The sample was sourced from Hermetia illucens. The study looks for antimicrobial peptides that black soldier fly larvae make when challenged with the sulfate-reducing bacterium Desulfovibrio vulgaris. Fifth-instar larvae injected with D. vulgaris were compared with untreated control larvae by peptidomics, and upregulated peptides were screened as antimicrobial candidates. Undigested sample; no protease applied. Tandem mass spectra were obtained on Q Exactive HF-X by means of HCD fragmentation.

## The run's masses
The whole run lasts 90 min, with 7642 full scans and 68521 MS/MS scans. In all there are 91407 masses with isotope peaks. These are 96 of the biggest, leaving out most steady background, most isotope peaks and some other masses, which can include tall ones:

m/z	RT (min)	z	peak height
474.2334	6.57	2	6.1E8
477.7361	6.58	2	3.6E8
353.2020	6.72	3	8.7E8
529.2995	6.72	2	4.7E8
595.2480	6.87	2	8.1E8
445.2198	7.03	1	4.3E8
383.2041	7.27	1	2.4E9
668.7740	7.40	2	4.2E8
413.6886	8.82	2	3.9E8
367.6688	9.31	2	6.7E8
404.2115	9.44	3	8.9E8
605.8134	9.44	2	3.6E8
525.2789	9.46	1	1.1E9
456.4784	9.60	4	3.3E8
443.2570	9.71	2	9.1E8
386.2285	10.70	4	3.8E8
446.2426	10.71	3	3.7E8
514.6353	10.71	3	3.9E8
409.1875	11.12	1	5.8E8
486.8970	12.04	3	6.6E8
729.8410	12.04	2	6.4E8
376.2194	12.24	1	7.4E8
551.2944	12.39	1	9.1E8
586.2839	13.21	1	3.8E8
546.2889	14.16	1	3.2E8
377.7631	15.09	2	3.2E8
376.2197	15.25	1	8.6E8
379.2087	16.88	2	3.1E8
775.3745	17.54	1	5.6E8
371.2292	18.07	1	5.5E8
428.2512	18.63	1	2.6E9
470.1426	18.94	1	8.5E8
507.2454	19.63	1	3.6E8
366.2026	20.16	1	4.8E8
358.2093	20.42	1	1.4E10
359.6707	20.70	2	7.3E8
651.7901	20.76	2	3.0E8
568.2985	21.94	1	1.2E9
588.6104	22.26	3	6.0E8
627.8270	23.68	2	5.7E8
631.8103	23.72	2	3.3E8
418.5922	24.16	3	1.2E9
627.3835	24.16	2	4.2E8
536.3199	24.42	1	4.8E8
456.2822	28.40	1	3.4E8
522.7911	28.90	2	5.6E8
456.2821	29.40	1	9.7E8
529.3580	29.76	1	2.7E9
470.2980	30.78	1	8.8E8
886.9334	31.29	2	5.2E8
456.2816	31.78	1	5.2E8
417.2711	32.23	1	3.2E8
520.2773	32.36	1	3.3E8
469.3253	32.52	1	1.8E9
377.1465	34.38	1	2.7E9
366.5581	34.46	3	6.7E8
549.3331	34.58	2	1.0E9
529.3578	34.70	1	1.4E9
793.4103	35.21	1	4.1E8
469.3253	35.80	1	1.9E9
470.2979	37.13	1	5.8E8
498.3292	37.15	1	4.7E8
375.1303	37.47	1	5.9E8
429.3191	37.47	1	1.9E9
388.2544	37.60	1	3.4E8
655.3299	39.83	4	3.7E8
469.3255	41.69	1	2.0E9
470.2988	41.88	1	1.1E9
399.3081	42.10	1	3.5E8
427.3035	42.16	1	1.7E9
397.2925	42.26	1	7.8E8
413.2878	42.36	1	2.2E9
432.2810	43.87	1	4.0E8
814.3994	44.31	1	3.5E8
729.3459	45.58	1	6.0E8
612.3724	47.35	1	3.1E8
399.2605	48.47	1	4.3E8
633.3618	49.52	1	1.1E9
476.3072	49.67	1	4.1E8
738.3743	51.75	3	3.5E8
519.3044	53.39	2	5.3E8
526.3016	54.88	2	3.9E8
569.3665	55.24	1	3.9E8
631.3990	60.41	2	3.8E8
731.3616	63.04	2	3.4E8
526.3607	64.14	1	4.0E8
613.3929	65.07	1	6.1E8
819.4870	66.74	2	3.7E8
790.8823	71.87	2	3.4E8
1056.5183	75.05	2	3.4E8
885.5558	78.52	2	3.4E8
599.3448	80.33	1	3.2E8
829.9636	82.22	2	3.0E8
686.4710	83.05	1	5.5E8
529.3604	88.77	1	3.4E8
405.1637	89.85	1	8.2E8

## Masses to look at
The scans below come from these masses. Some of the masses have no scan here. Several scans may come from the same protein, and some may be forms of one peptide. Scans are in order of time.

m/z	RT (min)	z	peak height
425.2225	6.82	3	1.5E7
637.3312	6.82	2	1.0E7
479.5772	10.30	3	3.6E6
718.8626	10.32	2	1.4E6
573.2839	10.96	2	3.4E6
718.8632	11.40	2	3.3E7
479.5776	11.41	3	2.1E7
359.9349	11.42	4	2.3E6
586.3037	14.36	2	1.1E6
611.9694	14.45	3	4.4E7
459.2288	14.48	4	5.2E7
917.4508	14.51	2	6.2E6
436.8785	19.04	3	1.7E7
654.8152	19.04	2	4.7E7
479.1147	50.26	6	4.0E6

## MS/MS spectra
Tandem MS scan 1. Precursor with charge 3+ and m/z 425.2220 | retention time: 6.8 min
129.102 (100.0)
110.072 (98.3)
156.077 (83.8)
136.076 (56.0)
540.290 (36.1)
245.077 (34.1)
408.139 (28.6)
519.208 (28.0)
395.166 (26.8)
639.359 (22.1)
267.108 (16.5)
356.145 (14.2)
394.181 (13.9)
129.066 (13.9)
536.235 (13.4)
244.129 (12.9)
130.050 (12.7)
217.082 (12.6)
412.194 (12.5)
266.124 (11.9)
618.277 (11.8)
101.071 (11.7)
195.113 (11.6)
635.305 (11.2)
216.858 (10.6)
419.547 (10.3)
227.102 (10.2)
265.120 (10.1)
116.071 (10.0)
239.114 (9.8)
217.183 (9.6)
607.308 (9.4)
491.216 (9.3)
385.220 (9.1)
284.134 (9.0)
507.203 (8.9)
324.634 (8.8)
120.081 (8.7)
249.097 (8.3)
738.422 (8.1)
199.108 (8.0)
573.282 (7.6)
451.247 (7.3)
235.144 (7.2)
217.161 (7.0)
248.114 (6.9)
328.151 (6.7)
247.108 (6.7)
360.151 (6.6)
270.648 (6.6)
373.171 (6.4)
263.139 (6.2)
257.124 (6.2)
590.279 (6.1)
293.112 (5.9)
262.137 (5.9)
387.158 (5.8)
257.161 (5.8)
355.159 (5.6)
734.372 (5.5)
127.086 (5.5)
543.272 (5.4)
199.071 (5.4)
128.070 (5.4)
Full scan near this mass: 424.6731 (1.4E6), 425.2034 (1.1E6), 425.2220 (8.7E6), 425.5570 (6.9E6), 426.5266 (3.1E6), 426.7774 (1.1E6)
Possible identities:
- KDEYVVKQQH	very strong
From: Pupal cuticle protein Edg-78E (HERILL_LOCUS13157, A0A7R8V1W0)
Peak labels:
ion	m/z
Q immonium	101.071
H immonium	110.072
Y immonium	136.076
y1	156.077
int DE-28	217.082
b2-17	227.102
int YV-28	235.144
b2	244.129
int DE	245.077
int QQ	257.124
int KQ	257.161
y4-17(2+)	262.137
int YV	263.139
int EY-28	265.120
y2-18	266.124
y2-17	267.108
y4(2+)	270.648
y2	284.134
int EY	293.112
b3-18	355.159
b3-17	356.145
b3	373.171
int KQQ	385.220
y3-18	394.181
y3-17	395.166
int DEY	408.139
y3	412.194
prec-17(3+)	419.547
y7(2+)	451.247
b4-17	519.208
b4	536.235
y4	540.290
y9(2+)	573.282
a5	607.308
b5-17	618.277
b5	635.305
y5	639.359
b6	734.372
y6	738.422

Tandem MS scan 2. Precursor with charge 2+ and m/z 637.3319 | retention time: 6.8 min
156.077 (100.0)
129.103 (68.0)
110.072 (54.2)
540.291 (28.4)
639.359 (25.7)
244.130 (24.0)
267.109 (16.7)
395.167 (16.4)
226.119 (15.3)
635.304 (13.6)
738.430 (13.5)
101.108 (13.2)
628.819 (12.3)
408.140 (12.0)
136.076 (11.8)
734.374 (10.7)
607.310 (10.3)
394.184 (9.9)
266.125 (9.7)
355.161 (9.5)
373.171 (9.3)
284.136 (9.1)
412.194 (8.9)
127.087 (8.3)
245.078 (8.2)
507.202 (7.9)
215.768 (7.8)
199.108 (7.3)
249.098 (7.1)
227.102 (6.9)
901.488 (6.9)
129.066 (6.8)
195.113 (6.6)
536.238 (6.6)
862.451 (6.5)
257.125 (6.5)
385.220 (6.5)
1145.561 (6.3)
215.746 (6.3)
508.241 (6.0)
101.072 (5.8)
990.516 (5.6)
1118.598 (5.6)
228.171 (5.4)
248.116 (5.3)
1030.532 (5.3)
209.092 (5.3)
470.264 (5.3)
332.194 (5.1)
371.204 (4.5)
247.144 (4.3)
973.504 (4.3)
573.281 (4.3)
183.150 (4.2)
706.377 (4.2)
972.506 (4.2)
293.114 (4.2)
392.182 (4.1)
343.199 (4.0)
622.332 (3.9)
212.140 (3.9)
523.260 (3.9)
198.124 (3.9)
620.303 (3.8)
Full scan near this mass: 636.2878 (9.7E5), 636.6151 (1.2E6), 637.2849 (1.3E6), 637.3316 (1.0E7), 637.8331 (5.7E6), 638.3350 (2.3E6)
The same neutral mass as scan 1, in a different charge state and at about the same time. Recurring here: scan 1's b6, y1, y2, y3, y4, y5, y6 and y9(2+).
Possible identities:
- KDEYVVKQQH	very strong
From: Pupal cuticle protein Edg-78E (HERILL_LOCUS13157, A0A7R8V1W0)
Peak labels:
ion	m/z
Q immonium	101.072
a1	101.108
H immonium	110.072
Y immonium	136.076
y1	156.077
b2-18	226.119
b2-17	227.102
int VK	228.171
b2	244.130
int DE	245.078
int QQ	257.125
y2-18	266.125
y2-17	267.109
y2	284.136
int EY	293.114
b3-18	355.161
b3	373.171
int KQQ	385.220
int EYV	392.182
y3-18	394.184
y3-17	395.167
int DEY	408.140
y3	412.194
a4	508.241
y4-17	523.260
b4	536.238
y4	540.291
y9(2+)	573.281
a5	607.310
y5-17	622.332
prec-17(2+)	628.819
b5	635.304
y5	639.359
a6	706.377
b6	734.374
y6	738.430
y7	901.488
b8-17	973.504
y8	1030.532
b9	1118.598
y9	1145.561

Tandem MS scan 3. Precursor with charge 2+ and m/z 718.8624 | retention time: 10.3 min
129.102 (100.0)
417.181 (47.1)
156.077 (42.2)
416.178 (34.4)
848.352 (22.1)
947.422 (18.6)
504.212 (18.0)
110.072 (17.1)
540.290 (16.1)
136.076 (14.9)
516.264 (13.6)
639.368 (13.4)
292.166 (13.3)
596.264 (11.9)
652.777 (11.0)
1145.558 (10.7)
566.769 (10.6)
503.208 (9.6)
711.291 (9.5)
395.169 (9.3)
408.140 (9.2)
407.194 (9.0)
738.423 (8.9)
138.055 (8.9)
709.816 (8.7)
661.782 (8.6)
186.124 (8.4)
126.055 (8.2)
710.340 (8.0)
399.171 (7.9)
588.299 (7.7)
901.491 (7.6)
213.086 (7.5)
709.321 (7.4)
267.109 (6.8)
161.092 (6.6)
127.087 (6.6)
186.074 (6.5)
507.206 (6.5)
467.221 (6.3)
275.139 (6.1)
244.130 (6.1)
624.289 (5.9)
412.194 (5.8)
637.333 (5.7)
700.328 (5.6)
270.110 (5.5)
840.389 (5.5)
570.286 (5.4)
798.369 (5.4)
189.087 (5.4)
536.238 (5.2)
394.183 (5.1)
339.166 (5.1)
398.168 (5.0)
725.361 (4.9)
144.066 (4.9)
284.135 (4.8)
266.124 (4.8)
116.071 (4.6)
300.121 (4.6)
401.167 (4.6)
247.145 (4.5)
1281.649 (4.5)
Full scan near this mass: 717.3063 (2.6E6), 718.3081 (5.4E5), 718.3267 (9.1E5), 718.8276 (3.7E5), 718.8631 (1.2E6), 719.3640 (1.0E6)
Relative to scan 2, the neutral mass is about 163.06 Da heavier. Recurring here: that scan's y1, y2, y3, y4, y6, y7 and y9. Shifted by that mass: scan 2's b2 to 407.194 (b3 here), b3 to 536.238 (b4 here), b5 to 798.369 (b6 here), b9 to 1281.649 (b10 here).
Possible identities:
- YKDEYVVKQQH	very strong
From: Pupal cuticle protein Edg-78E (HERILL_LOCUS13157, A0A7R8V1W0)
Peak labels:
ion	m/z
H immonium	110.072
Y immonium	136.076
y1	156.077
y2-18	266.124
y2-17	267.109
b2-17	275.139
y2	284.135
b2	292.166
y3-18	394.183
y3-17	395.169
b3	407.194
int DEY	408.140
y3	412.194
int DEYV	507.206
b4	536.238
y4	540.290
y10(2+)	637.333
y6	738.423
b6	798.369
y7	901.491
y9	1145.558
b10	1281.649

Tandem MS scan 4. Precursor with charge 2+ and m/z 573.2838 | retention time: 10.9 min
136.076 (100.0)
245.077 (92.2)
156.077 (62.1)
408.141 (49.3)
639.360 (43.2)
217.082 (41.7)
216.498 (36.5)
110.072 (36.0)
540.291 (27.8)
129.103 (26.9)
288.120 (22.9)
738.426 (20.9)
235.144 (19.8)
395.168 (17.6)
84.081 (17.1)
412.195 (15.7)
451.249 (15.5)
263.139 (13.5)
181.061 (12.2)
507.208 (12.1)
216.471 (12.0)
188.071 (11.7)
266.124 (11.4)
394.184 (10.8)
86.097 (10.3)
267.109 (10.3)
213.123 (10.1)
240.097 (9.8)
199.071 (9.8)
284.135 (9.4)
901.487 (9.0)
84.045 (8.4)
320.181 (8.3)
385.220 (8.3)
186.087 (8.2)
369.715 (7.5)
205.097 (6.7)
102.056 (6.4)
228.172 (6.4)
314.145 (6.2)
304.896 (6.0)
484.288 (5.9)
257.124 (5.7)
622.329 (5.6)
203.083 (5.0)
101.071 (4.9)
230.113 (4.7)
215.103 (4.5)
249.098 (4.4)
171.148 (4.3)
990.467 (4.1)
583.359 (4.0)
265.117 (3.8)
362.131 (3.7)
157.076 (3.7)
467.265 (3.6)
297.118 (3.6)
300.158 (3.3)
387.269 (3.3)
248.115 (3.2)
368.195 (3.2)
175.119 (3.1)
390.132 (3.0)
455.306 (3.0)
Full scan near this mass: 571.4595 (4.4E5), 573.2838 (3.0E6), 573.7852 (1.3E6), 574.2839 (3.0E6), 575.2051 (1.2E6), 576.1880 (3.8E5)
Relative to scan 1, this peptide measures about 128.09 Da lighter. The peaks in common include scan 1's y1, y2, y3, y4, y5, y6 and y7(2+). Shifted by that mass: that scan's b3 to 245.077 (b2 here), b4 to 408.141 (b3 here), b5 to 507.208 (b4 here).
Possible identities:
- DEYVVKQQH	very strong
From: Pupal cuticle protein Edg-78E (HERILL_LOCUS13157, A0A7R8V1W0)
Peak labels:
ion	m/z
E-18 immonium	84.045
K-17 immonium	84.081
Q immonium	101.071
E immonium	102.056
H immonium	110.072
Y immonium	136.076
y1	156.077
a2	217.082
int VK	228.172
int YV-28	235.144
b2	245.077
int QQ	257.124
int YV	263.139
y2-18	266.124
y2-17	267.109
y2	284.135
y5(2+)	320.181
y6(2+)	369.715
int KQQ	385.220
b3-18	390.132
y3-18	394.184
y3-17	395.168
b3	408.141
y3	412.195
y7(2+)	451.249
int VKQQ	484.288
b4	507.208
y4	540.291
y5-17	622.329
y5	639.360
y6	738.426
y7	901.487

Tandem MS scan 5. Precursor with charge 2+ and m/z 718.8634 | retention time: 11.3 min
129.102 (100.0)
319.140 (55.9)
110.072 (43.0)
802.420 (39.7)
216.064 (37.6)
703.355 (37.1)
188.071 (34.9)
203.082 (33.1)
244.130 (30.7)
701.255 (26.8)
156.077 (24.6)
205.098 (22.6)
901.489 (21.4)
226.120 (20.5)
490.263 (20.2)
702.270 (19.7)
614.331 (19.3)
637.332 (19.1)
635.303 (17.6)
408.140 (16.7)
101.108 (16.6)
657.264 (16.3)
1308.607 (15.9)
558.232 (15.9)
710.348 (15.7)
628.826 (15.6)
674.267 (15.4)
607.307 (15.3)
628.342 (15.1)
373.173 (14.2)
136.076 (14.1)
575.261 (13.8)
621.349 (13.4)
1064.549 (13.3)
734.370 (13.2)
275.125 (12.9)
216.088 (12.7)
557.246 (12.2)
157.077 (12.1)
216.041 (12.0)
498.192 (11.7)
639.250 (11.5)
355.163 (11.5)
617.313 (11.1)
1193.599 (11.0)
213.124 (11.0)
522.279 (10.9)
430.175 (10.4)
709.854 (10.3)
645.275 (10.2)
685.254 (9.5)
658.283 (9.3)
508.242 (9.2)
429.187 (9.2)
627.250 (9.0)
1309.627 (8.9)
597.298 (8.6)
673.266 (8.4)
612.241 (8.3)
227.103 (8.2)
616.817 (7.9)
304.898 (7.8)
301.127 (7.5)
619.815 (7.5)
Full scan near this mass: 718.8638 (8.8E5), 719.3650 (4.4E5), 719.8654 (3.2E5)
Relative to scan 2, the neutral mass is about 163.06 Da heavier. The peaks in common include scan 2's b2, b3, b5 and b6. Shifted by that mass: scan 2's y1 to 319.140 (y2 here), y3 to 575.261 (y4 here), y4 to 703.355 (y5 here), y5 to 802.420 (y6 here), y6 to 901.489 (y7 here).
Possible identities:
- KDEYVVKQQHY	very strong
From: Pupal cuticle protein Edg-78E (HERILL_LOCUS13157, A0A7R8V1W0)
Peak labels:
ion	m/z
a1	101.108
H immonium	110.072
Y immonium	136.076
b2-18	226.120
b2-17	227.103
b2	244.130
y2-18	301.127
y2	319.140
b3-18	355.163
b3	373.173
int DEY	408.140
y3-18	429.187
y3-17	430.175
int KQQH	522.279
y4-18	557.246
y4-17	558.232
y4	575.261
y9(2+)	597.298
a5	607.307
b10-17(2+)	619.815
b5	635.303
y5	703.355
prec-18(2+)	709.854
prec-17(2+)	710.348
b6	734.370
y6	802.420
y7	901.489
y8	1064.549
y9	1193.599
y10	1308.607

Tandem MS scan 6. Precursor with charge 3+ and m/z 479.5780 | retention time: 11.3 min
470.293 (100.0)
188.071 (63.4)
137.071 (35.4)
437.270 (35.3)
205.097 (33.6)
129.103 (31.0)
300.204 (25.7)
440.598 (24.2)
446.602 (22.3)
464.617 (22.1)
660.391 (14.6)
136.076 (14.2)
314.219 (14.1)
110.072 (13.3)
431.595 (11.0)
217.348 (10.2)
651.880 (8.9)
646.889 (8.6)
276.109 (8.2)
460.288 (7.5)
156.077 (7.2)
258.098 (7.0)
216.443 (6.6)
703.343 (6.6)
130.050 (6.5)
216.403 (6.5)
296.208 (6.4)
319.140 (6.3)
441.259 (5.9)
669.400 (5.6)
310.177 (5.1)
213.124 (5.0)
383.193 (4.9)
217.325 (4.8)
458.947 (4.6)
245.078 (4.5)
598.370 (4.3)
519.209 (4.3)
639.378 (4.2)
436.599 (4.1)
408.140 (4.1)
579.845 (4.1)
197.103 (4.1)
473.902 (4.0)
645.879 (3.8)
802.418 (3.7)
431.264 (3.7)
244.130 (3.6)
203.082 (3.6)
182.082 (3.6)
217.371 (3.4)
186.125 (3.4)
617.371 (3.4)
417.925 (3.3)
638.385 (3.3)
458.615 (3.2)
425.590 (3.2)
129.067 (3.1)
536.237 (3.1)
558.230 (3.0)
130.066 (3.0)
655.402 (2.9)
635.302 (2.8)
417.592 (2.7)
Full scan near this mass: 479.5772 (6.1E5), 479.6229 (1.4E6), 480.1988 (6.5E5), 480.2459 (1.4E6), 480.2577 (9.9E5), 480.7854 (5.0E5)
Same neutral mass as scan 5, in a different charge state and at about the same time. The peaks in common include that scan's b2, b5, y2, y5 and y6.
Possible identities:
- KDEYVVKQQHY	strong
From: Pupal cuticle protein Edg-78E (HERILL_LOCUS13157, A0A7R8V1W0)
Peak labels:
ion	m/z
H immonium	110.072
Y immonium	136.076
y1	182.082
b2	244.130
y2	319.140
prec-17(3+)	473.902
b4-17	519.209
b4	536.237
y4-17	558.230
b5	635.302
y5	703.343
y6	802.418

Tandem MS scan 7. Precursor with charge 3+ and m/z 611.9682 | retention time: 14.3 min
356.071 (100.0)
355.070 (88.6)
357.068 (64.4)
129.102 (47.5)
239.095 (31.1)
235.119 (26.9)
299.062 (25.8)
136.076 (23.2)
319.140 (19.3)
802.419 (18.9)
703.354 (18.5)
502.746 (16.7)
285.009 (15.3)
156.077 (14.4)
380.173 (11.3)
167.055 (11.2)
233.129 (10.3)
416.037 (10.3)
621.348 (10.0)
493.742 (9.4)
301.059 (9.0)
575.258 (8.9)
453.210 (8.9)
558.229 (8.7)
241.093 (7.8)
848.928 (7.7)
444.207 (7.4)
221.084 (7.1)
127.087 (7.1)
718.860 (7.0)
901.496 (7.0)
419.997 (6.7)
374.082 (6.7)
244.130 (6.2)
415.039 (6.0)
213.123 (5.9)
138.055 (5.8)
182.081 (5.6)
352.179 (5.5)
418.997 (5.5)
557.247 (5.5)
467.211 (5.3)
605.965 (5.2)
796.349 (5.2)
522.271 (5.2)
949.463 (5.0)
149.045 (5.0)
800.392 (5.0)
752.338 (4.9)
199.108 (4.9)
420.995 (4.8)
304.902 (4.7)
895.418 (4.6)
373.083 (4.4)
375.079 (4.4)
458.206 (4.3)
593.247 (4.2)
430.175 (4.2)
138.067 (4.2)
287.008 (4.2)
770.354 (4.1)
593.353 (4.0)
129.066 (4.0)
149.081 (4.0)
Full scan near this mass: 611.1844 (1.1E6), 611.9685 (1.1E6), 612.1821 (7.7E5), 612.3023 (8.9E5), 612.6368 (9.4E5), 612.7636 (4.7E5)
Compared with scan 5, the neutral mass is about 397.17 Da heavier. Shared peaks include that scan's y2, y4, y5, y6 and y7. Shifted by that mass: that scan's b3 to 770.354 (b6 here).
Possible identities:
- HPYKDEYVVKQQHY	very strong
From: Pupal cuticle protein Edg-78E (HERILL_LOCUS13157, A0A7R8V1W0)
Peak labels:
ion	m/z
Y immonium	136.076
y1	182.081
b2	235.119
y2	319.140
y5(2+)	352.179
b3-18	380.173
y3-17	430.175
b7-18(2+)	458.206
b7(2+)	467.211
y4-18	557.247
y4-17	558.229
y4	575.258
prec-18(3+)	605.965
y5	703.354
y11(2+)	718.860
b6-18	752.338
b6	770.354
int PYKDEY	796.349
y12(2+)	800.392
y6	802.419
y13(2+)	848.928
y7	901.496

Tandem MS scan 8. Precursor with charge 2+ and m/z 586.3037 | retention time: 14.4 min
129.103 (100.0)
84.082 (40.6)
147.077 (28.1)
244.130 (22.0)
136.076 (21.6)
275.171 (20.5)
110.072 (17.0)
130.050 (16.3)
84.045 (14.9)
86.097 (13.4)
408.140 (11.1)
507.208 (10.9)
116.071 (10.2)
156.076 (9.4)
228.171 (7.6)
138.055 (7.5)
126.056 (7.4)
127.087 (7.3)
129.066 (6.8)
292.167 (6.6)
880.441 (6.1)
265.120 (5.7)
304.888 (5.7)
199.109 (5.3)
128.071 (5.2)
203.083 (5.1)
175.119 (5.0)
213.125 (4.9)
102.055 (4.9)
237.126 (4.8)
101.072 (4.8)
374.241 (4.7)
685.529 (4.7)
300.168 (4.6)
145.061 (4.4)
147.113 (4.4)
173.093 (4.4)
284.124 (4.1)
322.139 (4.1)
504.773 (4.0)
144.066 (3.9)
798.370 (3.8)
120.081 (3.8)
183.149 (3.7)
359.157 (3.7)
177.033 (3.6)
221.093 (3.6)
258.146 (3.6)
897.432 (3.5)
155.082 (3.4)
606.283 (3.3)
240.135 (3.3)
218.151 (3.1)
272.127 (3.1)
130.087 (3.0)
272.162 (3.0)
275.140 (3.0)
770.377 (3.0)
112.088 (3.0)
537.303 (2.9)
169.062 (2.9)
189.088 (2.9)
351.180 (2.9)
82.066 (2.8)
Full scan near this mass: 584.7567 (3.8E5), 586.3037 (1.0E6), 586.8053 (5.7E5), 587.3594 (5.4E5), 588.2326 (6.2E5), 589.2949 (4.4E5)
Relative to scan 3, the neutral mass is about 265.12 Da lighter. Shared peaks include that scan's b2 and b6. Moved by the same mass, divided by the ion's charge: scan 3's y3 to 147.077 (y1 here), y4 to 275.171 (y2 here), y9 to 880.441 (y7 here), y10(2+) to 504.773 (y8(2+) here).
Possible identities:
- YKDEYVVKQ	very strong
From: Pupal cuticle protein Edg-78E (HERILL_LOCUS13157, A0A7R8V1W0)
Peak labels:
ion	m/z
E-18 immonium	84.045
K-17 immonium	84.082
Q immonium	101.072
E immonium	102.055
y1-18	129.066
y1-17	130.050
Y immonium	136.076
y1	147.077
y2-17	258.146
b2-17	275.140
y2	275.171
b2	292.167
y3	374.241
int DEY	408.140
y8(2+)	504.773
int DEYV	507.208
a6	770.377
b6	798.370
y7	880.441
b7	897.432

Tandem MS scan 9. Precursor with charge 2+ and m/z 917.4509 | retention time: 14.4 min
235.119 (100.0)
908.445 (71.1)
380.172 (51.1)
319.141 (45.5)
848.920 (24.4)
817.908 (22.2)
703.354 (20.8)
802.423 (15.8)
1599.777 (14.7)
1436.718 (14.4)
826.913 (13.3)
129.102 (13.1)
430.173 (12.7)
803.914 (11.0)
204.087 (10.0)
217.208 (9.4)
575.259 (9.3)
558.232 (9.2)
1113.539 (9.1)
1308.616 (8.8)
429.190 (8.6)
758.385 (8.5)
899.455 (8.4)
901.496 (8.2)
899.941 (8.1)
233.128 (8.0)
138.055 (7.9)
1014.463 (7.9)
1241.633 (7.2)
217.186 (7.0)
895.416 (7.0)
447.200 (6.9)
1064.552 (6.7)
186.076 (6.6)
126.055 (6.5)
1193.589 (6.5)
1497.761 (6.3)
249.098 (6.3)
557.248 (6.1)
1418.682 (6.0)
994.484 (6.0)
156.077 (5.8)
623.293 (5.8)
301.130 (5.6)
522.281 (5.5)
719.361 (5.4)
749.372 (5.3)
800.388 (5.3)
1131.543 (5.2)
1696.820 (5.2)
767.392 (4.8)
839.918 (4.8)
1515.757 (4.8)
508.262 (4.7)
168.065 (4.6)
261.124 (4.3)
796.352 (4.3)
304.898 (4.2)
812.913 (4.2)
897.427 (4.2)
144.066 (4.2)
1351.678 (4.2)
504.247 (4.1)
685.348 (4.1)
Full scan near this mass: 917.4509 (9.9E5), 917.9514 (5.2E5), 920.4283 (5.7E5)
The same neutral mass as scan 7, at another charge and at about the same time. Recurring here: scan 7's b2, y2, y4, y5, y6, y7, y12(2+) and y13(2+).
Possible identities:
- HPYKDEYVVKQQHY	very strong
From: Pupal cuticle protein Edg-78E (HERILL_LOCUS13157, A0A7R8V1W0)
Peak labels:
ion	m/z
int PY-28	233.128
b2	235.119
int PY	261.124
y2-18	301.130
y2	319.141
b3-18	380.172
y3-18	429.190
y3-17	430.173
y3	447.200
int PYKD	504.247
b4-18	508.262
int KQQH	522.281
y4-18	557.248
y4-17	558.232
y4	575.259
b5-18	623.293
b11-18(2+)	685.348
y5	703.354
b12-18(2+)	749.372
b12(2+)	758.385
int PYKDEY	796.352
y12(2+)	800.388
y6	802.423
b13-18(2+)	817.908
b13(2+)	826.913
y13-18(2+)	839.918
y13(2+)	848.920
y7	901.496
prec-18(2+)	908.445
b8-18	1014.463
y8	1064.552
b9-18	1113.539
b9	1131.543
y9	1193.589
b10-18	1241.633
y10	1308.616
y11	1436.718
b12-18	1497.761
b12	1515.757
y12	1599.777
y13	1696.820

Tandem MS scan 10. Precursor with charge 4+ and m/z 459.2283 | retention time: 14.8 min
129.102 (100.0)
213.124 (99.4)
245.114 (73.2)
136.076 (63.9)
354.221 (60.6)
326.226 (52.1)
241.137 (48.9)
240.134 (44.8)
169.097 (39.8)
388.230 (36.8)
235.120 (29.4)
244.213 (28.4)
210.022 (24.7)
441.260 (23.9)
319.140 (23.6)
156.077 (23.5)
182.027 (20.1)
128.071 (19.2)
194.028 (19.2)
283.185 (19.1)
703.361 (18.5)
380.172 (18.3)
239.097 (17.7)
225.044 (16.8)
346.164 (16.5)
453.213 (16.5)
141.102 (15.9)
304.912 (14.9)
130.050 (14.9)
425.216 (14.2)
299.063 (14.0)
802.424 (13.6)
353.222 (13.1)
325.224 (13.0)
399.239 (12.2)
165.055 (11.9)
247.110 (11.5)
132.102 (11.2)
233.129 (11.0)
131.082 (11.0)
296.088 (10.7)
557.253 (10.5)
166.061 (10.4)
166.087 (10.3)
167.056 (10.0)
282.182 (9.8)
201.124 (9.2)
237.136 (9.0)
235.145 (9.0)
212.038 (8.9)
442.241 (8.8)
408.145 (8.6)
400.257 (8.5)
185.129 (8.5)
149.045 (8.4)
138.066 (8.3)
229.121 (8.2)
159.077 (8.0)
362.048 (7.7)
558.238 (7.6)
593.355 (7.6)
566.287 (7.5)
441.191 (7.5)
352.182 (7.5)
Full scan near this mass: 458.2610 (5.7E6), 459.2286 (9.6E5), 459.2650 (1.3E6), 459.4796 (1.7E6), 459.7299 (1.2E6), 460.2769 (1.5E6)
The same neutral mass as scan 7, in a different charge state. Recurring here: that scan's b2, y2, y5, y5(2+) and y6.
Possible identities:
- HPYKDEYVVKQQHY	strong
From: Pupal cuticle protein Edg-78E (HERILL_LOCUS13157, A0A7R8V1W0)
Peak labels:
ion	m/z
Y immonium	136.076
b2	235.120
y2	319.140
y5(2+)	352.182
b3-18	380.172
y4-18	557.253
y4-17	558.238
b9(2+)	566.287
y5	703.361
y6	802.424

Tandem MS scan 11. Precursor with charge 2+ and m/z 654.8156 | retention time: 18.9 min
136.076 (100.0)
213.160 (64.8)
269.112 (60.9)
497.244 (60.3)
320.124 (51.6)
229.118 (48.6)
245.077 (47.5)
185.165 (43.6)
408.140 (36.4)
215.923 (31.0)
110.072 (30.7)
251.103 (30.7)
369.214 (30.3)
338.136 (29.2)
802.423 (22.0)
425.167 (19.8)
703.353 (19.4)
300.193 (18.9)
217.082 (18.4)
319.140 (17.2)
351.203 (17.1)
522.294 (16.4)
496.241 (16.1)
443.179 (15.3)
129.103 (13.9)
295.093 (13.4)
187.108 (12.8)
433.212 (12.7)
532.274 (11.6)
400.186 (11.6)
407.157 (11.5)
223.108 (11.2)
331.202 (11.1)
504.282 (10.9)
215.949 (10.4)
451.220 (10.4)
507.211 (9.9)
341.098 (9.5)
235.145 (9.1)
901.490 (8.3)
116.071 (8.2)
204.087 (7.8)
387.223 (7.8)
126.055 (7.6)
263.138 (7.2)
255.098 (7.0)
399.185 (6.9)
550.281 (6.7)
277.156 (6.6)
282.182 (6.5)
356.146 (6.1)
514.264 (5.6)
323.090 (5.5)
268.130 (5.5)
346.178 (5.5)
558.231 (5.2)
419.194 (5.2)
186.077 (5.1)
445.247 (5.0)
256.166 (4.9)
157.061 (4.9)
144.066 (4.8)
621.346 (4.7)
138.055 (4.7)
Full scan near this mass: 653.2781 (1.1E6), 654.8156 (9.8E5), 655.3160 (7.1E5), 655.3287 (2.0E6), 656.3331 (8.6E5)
Against scan 6, this peptide measures about 128.10 Da lighter. Shared peaks include scan 6's y2, y5 and y6. Moved by the same mass: scan 6's b4 to 408.140 (b3 here), b5 to 507.211 (b4 here).
Possible identities:
- DEYVVKQQHY	very strong
From: Pupal cuticle protein Edg-78E (HERILL_LOCUS13157, A0A7R8V1W0)
Peak labels:
ion	m/z
H immonium	110.072
Y immonium	136.076
a2	217.082
b2	245.077
y2	319.140
b3	408.140
b4	507.211
y4-17	558.231
y5	703.353
y6	802.423
y7	901.490

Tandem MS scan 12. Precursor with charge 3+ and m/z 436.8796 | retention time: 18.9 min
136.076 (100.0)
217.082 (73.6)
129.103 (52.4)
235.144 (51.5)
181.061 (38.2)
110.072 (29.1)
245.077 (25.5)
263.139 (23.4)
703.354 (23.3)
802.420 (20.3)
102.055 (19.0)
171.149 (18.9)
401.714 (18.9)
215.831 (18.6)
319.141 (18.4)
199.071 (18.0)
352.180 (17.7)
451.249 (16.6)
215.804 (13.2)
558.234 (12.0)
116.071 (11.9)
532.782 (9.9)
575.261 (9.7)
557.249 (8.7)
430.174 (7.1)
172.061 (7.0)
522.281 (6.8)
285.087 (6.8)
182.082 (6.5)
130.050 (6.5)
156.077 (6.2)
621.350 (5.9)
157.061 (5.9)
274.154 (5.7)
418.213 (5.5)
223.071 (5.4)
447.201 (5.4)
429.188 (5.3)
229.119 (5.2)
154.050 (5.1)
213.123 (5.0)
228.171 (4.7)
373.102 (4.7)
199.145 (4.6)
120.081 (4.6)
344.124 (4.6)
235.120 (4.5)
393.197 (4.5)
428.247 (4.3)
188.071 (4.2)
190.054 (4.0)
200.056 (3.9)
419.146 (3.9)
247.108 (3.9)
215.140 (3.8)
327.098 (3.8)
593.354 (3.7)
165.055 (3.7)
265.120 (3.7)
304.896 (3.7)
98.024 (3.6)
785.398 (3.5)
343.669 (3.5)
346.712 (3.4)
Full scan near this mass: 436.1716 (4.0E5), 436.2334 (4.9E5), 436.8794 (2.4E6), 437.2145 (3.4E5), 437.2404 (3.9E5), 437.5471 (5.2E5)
The same neutral mass as scan 11, at another charge and at about the same time. Shared peaks include that scan's b2, y2, y5 and y6.
Possible identities:
- DEYVVKQQHY	very strong
From: Pupal cuticle protein Edg-78E (HERILL_LOCUS13157, A0A7R8V1W0)
Peak labels:
ion	m/z
E immonium	102.055
H immonium	110.072
Y immonium	136.076
int VV-28	171.149
y1	182.082
int VV	199.145
a2	217.082
int VK	228.171
int YV-28	235.144
b2	245.077
int YV	263.139
y2	319.141
y5-17(2+)	343.669
y5(2+)	352.180
y6(2+)	401.714
y3-18	429.188
y3-17	430.174
y3	447.201
y7(2+)	451.249
int KQQH	522.281
y8(2+)	532.782
y4-18	557.249
y4-17	558.234
y4	575.261
y5	703.354
y6-17	785.398
y6	802.420

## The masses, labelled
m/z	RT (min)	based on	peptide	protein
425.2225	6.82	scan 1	KDEYVVKQQH	Pupal cuticle protein Edg-78E (A0A7R8V1W0)
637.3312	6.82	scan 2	KDEYVVKQQH	Pupal cuticle protein Edg-78E (A0A7R8V1W0)
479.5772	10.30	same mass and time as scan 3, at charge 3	YKDEYVVKQQH	Pupal cuticle protein Edg-78E (A0A7R8V1W0)
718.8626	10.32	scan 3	YKDEYVVKQQH	Pupal cuticle protein Edg-78E (A0A7R8V1W0)
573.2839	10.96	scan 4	DEYVVKQQH	Pupal cuticle protein Edg-78E (A0A7R8V1W0)
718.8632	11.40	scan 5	KDEYVVKQQHY	Pupal cuticle protein Edg-78E (A0A7R8V1W0)
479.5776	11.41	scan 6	KDEYVVKQQHY	Pupal cuticle protein Edg-78E (A0A7R8V1W0)
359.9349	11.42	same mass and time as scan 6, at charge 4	KDEYVVKQQHY	Pupal cuticle protein Edg-78E (A0A7R8V1W0)
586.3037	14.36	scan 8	YKDEYVVKQ	Pupal cuticle protein Edg-78E (A0A7R8V1W0)
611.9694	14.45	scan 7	HPYKDEYVVKQQHY	Pupal cuticle protein Edg-78E (A0A7R8V1W0)
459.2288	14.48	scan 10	HPYKDEYVVKQQHY	Pupal cuticle protein Edg-78E (A0A7R8V1W0)
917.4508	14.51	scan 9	HPYKDEYVVKQQHY	Pupal cuticle protein Edg-78E (A0A7R8V1W0)
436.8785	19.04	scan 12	DEYVVKQQHY	Pupal cuticle protein Edg-78E (A0A7R8V1W0)
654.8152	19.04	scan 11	DEYVVKQQHY	Pupal cuticle protein Edg-78E (A0A7R8V1W0)
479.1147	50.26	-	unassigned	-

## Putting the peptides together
- Scans 1, 2, 3, 4, 5, 6, 7, 8, 9, 10, 11 and 12: 7 peptides of Pupal cuticle protein Edg-78E (HERILL_LOCUS13157, A0A7R8V1W0). These scans cover residues 118-131 of its 131 residues.